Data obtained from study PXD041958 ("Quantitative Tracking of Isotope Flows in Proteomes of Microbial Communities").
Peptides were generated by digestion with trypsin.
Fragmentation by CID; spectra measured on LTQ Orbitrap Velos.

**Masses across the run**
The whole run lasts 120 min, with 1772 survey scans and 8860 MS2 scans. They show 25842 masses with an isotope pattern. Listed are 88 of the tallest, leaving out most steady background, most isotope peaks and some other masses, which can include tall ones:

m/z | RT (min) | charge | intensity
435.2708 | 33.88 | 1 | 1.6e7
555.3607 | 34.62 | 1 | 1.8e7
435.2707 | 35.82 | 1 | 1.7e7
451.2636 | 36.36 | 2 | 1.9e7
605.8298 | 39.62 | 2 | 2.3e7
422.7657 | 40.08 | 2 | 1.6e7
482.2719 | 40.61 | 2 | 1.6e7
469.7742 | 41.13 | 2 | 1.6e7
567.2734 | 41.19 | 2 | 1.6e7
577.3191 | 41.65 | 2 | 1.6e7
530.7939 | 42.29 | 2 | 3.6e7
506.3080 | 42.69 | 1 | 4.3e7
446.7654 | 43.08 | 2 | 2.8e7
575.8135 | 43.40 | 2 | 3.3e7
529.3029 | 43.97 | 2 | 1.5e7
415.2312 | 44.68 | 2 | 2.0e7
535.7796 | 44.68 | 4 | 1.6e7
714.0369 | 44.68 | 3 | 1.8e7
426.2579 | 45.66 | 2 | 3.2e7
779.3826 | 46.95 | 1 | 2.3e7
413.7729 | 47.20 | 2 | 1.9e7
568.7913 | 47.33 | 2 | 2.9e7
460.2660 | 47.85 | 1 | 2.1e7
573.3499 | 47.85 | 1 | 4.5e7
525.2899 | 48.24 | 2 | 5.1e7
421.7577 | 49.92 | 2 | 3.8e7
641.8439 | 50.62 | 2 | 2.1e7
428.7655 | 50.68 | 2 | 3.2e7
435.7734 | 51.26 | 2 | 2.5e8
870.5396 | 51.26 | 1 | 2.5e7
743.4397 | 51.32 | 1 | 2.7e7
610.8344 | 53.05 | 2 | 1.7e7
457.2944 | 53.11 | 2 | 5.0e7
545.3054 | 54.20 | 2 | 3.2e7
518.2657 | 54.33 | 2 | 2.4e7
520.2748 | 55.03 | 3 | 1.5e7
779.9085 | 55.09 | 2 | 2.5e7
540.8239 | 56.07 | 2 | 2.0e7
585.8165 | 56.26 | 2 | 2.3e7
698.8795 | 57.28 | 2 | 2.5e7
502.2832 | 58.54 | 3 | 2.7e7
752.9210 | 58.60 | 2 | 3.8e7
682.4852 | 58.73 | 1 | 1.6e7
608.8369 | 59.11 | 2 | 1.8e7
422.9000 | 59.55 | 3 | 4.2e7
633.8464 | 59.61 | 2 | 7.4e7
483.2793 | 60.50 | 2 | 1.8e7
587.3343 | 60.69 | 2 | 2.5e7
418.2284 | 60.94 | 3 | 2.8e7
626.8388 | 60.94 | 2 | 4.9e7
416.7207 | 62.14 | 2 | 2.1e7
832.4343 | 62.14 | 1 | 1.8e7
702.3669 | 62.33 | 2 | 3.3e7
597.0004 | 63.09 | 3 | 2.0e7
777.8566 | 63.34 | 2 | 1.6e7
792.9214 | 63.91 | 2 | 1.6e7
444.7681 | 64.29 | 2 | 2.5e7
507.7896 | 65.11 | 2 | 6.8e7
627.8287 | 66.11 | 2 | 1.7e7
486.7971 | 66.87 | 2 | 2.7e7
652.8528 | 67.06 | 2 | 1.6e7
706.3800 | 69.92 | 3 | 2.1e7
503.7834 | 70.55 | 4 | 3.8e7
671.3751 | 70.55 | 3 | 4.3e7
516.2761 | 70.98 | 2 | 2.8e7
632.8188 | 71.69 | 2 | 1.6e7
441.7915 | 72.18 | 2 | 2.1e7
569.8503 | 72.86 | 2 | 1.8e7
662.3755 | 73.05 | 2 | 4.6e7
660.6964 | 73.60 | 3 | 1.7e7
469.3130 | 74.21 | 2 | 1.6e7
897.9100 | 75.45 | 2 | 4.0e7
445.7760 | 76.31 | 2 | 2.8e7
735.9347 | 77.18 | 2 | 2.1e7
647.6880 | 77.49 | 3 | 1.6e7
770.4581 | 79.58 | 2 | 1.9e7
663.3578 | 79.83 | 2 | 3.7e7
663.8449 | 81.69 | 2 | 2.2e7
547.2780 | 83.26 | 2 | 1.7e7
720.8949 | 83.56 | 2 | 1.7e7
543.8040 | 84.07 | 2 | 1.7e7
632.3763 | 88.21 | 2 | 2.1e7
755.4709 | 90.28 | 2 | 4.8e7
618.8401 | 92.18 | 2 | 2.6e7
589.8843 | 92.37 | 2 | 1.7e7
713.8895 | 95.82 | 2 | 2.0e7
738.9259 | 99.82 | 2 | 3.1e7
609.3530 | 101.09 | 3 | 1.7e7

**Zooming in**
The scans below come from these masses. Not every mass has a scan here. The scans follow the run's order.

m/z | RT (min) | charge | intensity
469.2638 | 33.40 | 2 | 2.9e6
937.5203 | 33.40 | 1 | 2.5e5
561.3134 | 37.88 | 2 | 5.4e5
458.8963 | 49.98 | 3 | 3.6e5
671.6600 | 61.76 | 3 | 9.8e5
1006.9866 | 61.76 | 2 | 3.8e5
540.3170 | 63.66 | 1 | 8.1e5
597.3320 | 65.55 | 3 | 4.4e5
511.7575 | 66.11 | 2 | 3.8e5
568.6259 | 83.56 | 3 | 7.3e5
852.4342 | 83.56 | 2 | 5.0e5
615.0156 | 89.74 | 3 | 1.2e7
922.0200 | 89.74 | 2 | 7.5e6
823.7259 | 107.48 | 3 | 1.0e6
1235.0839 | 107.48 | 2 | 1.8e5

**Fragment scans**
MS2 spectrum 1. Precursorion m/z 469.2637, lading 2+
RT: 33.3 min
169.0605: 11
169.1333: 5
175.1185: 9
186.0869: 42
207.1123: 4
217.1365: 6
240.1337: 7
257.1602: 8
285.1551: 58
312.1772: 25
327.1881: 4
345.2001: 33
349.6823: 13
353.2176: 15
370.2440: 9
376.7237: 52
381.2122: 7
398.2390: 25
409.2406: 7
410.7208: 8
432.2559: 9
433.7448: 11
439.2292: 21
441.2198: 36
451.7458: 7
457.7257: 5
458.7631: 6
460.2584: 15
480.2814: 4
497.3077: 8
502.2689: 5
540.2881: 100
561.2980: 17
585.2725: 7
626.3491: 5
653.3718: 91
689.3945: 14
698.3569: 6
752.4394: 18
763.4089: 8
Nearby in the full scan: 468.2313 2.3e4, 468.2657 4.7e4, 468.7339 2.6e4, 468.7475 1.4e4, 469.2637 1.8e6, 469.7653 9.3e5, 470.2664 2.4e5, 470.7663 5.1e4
Candidate: ANVIVEHR (very high, 99%)
Fragment assignments:
m/z 540.2881: y4
m/z 653.3718: y5
m/z 285.1551: b3
m/z 376.7237: y6 2+
m/z 186.0869: b2
m/z 441.2198: y3
m/z 312.1772: y2
m/z 398.2390: b4
m/z 752.4394: y6
m/z 460.2584: precursor-H2O 2+
m/z 433.7448: y7 2+
m/z 169.0605: b2-NH3
m/z 175.1185: y1
m/z 370.2440: a4
m/z 497.3077: b5
m/z 763.4089: b7
m/z 257.1602: a3
m/z 381.2122: b4-NH3
m/z 626.3491: b6
m/z 327.1881: y5 2+
m/z 480.2814: b5-NH3

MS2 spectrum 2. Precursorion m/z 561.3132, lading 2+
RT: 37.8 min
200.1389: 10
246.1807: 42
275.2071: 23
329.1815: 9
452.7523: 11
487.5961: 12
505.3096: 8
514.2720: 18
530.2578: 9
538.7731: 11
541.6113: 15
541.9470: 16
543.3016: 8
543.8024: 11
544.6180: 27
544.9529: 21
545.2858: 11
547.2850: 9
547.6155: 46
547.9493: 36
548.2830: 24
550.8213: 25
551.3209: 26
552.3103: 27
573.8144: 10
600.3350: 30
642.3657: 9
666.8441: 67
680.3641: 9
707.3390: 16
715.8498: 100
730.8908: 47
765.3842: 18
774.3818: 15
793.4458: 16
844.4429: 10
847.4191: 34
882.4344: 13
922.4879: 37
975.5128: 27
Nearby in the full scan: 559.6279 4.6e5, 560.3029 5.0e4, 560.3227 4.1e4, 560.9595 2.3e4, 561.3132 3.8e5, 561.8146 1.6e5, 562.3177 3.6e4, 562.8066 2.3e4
Candidate: AKELEFQ[+0.9840]KK (very high, 98%)
Fragment assignments:
m/z 922.4879: y7
m/z 847.4191: b7
m/z 975.5128: b8
m/z 552.3103: precursor-H2O 2+
m/z 551.3209: y4
m/z 275.2071: y2
m/z 793.4458: y6
m/z 200.1389: b2
m/z 329.1815: b3
m/z 680.3641: y5

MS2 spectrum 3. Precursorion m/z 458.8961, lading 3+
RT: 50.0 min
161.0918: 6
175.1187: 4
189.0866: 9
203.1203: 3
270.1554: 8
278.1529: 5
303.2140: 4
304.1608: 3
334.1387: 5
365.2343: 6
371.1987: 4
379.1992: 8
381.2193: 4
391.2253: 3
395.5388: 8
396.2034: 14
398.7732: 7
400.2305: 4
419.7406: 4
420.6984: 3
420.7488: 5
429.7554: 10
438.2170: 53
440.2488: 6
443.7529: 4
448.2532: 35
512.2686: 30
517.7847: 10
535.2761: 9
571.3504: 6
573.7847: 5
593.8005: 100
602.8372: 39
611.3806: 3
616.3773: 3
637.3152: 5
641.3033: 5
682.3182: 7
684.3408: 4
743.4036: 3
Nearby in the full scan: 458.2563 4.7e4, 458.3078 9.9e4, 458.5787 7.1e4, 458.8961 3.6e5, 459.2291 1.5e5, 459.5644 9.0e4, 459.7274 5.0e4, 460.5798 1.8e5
Candidate: TSYGQ[+0.9840]NNLLHAR (very low, 25%); alternatively TSYGQN[+0.9840]NLLHAR (very low, 15%); alternatively TSYGQNN[+0.9840]LLHAR (very low, 10%); alternatively another sequence or form (low, 50%)
Fragment assignments (top candidate):
m/z 593.8005: y10 2+
m/z 512.2686: y9 2+
m/z 396.2034: y10 3+
m/z 189.0866: b2
m/z 161.0918: a2
m/z 637.3152: y11 2+
m/z 334.1387: b3-H2O
m/z 175.1187: y1

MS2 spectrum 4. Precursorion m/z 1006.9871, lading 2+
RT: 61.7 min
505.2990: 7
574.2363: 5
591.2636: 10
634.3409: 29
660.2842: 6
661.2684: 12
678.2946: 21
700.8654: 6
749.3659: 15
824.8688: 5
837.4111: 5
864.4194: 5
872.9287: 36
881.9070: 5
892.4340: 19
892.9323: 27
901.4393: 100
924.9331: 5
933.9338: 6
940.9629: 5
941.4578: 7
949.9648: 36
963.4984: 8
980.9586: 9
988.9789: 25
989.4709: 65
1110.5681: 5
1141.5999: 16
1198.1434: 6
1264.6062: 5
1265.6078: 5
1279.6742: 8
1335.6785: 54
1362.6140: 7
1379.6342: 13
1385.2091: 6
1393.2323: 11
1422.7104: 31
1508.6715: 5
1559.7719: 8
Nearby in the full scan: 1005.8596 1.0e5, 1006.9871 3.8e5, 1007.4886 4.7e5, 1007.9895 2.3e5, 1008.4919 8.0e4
Candidate: NPGANHSPQFTIDESALSK (very high, 99%)
Fragment assignments:
m/z 901.4393: y17 2+
m/z 1335.6785: y12
m/z 949.9648: y18 2+
m/z 872.9287: y16 2+
m/z 1422.7104: y13
m/z 634.3409: y6
m/z 892.9323: y17-NH3 2+
m/z 678.2946: b7
m/z 892.4340: y17-H2O 2+
m/z 749.3659: y7
m/z 1379.6342: b13
m/z 661.2684: b7-NH3
m/z 591.2636: b6
m/z 963.4984: y9
m/z 1559.7719: y14
m/z 941.4578: y18-NH3 2+
m/z 1362.6140: b13-NH3
m/z 505.2990: y5
m/z 933.9338: b18 2+
m/z 660.2842: b7-H2O
m/z 1265.6078: b12 isotope
m/z 1110.5681: y10
m/z 837.4111: y15 2+
m/z 1508.6715: b14
m/z 1264.6062: b12
m/z 574.2363: b6-NH3
m/z 881.9070: b17-NH3 2+
m/z 824.8688: b16-H2O 2+
m/z 924.9331: b18-H2O 2+
m/z 864.4194: y16-NH3 2+
m/z 940.9629: y18-H2O 2+

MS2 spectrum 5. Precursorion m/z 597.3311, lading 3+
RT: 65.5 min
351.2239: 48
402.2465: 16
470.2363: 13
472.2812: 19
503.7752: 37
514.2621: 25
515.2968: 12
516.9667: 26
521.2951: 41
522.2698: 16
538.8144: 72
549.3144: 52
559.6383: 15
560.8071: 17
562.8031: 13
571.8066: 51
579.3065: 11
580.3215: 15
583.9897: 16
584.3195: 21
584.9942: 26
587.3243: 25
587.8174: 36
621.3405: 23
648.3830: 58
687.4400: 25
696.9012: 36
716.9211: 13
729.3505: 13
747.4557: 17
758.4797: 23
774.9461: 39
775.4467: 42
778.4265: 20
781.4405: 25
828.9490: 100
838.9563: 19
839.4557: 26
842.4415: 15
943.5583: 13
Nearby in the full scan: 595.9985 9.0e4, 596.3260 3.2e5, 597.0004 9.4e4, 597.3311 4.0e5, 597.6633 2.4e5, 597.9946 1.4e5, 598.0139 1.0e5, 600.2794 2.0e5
Candidate: IDQ[+0.9840]NSLKDKVVFINR (high, 95%)
Fragment assignments:
m/z 648.3830: y5
m/z 549.3144: y4
m/z 571.8066: b10 2+
m/z 521.2951: y13 3+
m/z 839.4557: y14 2+ isotope
m/z 781.4405: y13 2+
m/z 621.3405: b11 2+
m/z 838.9563: y14 2+
m/z 747.4557: y6
m/z 402.2465: y3
m/z 522.2698: b9 2+
m/z 559.6383: y14 3+
m/z 562.8031: b10-H2O 2+
m/z 716.9211: y12 2+

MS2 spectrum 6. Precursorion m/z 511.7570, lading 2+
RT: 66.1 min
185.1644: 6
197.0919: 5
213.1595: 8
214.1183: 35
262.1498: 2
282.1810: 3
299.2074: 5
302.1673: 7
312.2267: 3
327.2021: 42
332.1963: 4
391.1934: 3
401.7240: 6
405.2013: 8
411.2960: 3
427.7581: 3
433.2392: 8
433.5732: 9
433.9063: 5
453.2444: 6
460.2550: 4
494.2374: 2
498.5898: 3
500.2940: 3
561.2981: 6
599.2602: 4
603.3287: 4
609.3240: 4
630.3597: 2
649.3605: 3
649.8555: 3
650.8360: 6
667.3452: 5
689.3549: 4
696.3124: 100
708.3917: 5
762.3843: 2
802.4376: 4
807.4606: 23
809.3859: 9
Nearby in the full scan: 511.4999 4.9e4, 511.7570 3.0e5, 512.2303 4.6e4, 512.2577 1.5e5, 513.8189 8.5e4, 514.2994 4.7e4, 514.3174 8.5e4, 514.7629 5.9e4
Candidate: VNIPSFSCR (high, 90%)
Fragment assignments:
m/z 696.3124: y6
m/z 327.2021: b3
m/z 214.1183: b2
m/z 405.2013: y7 2+
m/z 197.0919: b2-NH3
m/z 299.2074: a3
m/z 599.2602: y5

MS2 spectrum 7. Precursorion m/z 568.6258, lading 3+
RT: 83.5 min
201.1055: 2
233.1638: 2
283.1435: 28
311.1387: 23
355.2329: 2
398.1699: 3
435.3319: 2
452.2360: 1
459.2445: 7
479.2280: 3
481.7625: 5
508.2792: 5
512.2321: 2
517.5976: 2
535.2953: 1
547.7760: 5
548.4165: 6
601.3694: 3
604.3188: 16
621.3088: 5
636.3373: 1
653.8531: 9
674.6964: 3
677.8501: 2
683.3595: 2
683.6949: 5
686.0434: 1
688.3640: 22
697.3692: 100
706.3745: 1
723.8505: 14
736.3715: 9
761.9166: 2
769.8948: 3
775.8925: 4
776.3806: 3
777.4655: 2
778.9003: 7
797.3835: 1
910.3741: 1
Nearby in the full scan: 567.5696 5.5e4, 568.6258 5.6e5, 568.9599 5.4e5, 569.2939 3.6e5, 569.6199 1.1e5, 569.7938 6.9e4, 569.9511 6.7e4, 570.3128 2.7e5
Candidate: FYSVIYDAVEDVRK (high, 90%)
Fragment assignments:
m/z 697.3692: y12 2+
m/z 283.1435: a2
m/z 311.1387: b2
m/z 688.3640: y12-H2O 2+
m/z 604.3188: y10 2+
m/z 653.8531: y11 2+
m/z 778.9003: y13 2+
m/z 547.7760: y9 2+
m/z 479.2280: b4-H2O
m/z 769.8948: y13-H2O 2+
m/z 398.1699: b3

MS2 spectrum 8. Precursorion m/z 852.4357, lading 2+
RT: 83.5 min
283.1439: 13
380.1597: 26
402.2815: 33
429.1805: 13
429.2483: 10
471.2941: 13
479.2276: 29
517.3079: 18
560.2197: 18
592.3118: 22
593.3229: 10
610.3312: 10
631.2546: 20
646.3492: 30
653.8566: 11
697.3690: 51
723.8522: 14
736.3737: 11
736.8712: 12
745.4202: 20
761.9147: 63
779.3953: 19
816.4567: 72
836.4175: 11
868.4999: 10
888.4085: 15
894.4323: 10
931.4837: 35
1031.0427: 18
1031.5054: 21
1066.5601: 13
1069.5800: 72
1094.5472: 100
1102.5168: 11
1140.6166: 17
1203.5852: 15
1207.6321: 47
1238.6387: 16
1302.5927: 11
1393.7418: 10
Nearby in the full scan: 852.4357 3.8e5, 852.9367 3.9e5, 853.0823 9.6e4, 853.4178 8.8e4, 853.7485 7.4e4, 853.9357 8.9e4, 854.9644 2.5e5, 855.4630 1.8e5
Candidate: FYSVIYDAVEDVRK (very high, 99%)
Fragment assignments:
m/z 1094.5472: y9
m/z 816.4567: y7
m/z 697.3690: y12 2+
m/z 1207.6321: y10
m/z 931.4837: y8
m/z 402.2815: y3
m/z 646.3492: y5
m/z 479.2276: b4-H2O
m/z 380.1597: b3-H2O
m/z 592.3118: b5-H2O
m/z 745.4202: y6
m/z 517.3079: y4
m/z 888.4085: b7
m/z 283.1439: a2
m/z 653.8566: y11 2+
m/z 1302.5927: b11
m/z 1393.7418: y12
m/z 610.3312: b5

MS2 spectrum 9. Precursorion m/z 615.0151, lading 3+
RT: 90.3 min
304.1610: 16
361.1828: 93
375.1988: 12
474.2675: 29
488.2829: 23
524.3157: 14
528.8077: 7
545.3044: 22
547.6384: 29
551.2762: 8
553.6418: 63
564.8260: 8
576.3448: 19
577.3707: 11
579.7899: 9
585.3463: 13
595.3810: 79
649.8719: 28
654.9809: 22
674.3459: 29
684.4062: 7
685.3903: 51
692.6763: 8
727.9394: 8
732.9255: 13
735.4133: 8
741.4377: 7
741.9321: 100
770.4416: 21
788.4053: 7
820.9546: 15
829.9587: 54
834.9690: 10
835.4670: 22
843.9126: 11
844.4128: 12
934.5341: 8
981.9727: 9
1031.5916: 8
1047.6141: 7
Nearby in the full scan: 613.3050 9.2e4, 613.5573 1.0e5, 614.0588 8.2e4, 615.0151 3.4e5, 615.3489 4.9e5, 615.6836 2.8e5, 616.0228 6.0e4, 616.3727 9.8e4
Candidate: IAPVKLDFATLEALGER (very high, 99%)
Fragment assignments:
m/z 741.9321: b14 2+
m/z 361.1828: y3
m/z 553.6418: y15 3+
m/z 829.9587: y15 2+
m/z 685.3903: b13 2+
m/z 474.2675: y4
m/z 674.3459: y6
m/z 649.8719: b12 2+
m/z 545.3044: y5
m/z 770.4416: b15 2+
m/z 576.3448: b11-H2O 2+
m/z 304.1610: y2
m/z 820.9546: y15-H2O 2+
m/z 585.3463: b11 2+
m/z 732.9255: b14-H2O 2+
m/z 834.9690: b16 2+
m/z 528.8077: b10 2+

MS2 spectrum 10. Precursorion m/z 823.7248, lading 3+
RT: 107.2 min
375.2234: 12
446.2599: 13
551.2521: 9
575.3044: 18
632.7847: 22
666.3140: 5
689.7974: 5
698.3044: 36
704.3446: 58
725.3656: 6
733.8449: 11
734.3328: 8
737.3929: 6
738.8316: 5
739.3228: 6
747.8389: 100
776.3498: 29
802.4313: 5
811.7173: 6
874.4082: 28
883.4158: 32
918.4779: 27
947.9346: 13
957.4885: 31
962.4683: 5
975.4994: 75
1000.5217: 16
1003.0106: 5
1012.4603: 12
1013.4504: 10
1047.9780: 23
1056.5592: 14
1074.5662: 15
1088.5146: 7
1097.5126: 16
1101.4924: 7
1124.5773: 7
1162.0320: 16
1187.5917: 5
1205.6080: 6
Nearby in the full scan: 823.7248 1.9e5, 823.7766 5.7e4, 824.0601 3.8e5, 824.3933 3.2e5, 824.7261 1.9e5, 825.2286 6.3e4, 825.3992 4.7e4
Candidate: YDHLPEQAFYMVGTIEEAVEK (very high, 99%)
Fragment assignments:
m/z 747.8389: b12 2+
m/z 975.4994: y9
m/z 704.3446: y6
m/z 698.3044: b11 2+
m/z 883.4158: b15 2+
m/z 957.4885: y9-H2O
m/z 776.3498: b13 2+
m/z 874.4082: b15-H2O 2+
m/z 918.4779: y8
m/z 1047.9780: b18 2+
m/z 632.7847: b10 2+
m/z 575.3044: y5
m/z 1097.5126: b19 2+
m/z 1162.0320: b20 2+
m/z 1074.5662: y10
m/z 1056.5592: y10-H2O
m/z 446.2599: y4
m/z 947.9346: b16 2+
m/z 375.2234: y3
m/z 1012.4603: b17 2+
m/z 551.2521: b9 2+
m/z 1088.5146: b19-H2O 2+
m/z 1101.4924: b9
m/z 1205.6080: y11
m/z 739.3228: b12-NH3 2+
m/z 689.7974: b11-NH3 2+
m/z 738.8316: b12-H2O 2+
m/z 1187.5917: y11-H2O

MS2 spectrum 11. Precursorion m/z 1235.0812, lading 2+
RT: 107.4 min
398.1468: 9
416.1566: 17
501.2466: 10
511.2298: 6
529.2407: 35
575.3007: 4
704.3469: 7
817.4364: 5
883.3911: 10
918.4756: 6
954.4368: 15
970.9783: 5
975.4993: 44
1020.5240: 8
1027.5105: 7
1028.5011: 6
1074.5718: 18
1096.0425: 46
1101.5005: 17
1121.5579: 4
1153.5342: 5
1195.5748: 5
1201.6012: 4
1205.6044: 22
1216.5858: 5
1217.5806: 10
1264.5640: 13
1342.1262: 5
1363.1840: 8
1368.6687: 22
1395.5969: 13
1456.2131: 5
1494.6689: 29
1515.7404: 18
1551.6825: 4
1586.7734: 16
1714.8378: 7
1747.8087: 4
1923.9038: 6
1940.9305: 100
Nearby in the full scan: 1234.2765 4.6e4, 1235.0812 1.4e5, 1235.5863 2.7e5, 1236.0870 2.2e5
The same neutral mass as scan 10, at another charge and at about the same time. Shared peaks include that scan's b9, y5, y6, y8, y9, y10 and y11.
Candidate: YDHLPEQAFYMVGTIEEAVEK (very high, 99%)
Fragment assignments:
m/z 1940.9305: y17
m/z 1096.0425: y19 2+
m/z 975.4993: y9
m/z 529.2407: b4
m/z 1494.6689: b12
m/z 1205.6044: y11
m/z 1368.6687: y12
m/z 1515.7404: y13
m/z 1074.5718: y10
m/z 416.1566: b3
m/z 1101.5005: b9
m/z 1586.7734: y14
m/z 954.4368: b8
m/z 1395.5969: b11
m/z 1264.5640: b10
m/z 501.2466: a4
m/z 883.3911: b7
m/z 398.1468: b3-H2O
m/z 704.3469: y6
m/z 1714.8378: y15
m/z 1027.5105: y18 2+
m/z 511.2298: b4-H2O
m/z 1923.9038: y17-NH3
m/z 918.4756: y8
m/z 817.4364: y7
m/z 970.9783: y17 2+
m/z 1747.8087: b15-H2O
m/z 575.3007: y5
m/z 1551.6825: b13

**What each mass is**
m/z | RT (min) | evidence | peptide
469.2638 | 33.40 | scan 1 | ANVIVEHR
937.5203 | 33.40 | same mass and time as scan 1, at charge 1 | ANVIVEHR
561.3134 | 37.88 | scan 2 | AKELEFQ[+0.9840]KK
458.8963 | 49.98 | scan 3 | TSYGQ[+0.9840]NNLLHAR (only a guess)
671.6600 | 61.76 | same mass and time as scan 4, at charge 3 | NPGANHSPQFTIDESALSK
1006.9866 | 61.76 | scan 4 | NPGANHSPQFTIDESALSK
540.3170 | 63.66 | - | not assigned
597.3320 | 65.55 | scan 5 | IDQ[+0.9840]NSLKDKVVFINR
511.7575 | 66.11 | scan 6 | VNIPSFSCR
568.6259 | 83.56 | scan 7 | FYSVIYDAVEDVRK
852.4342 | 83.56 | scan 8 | FYSVIYDAVEDVRK
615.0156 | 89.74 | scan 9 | IAPVKLDFATLEALGER
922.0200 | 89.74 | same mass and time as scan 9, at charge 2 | IAPVKLDFATLEALGER
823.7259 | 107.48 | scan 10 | YDHLPEQAFYMVGTIEEAVEK
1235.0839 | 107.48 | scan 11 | YDHLPEQAFYMVGTIEEAVEK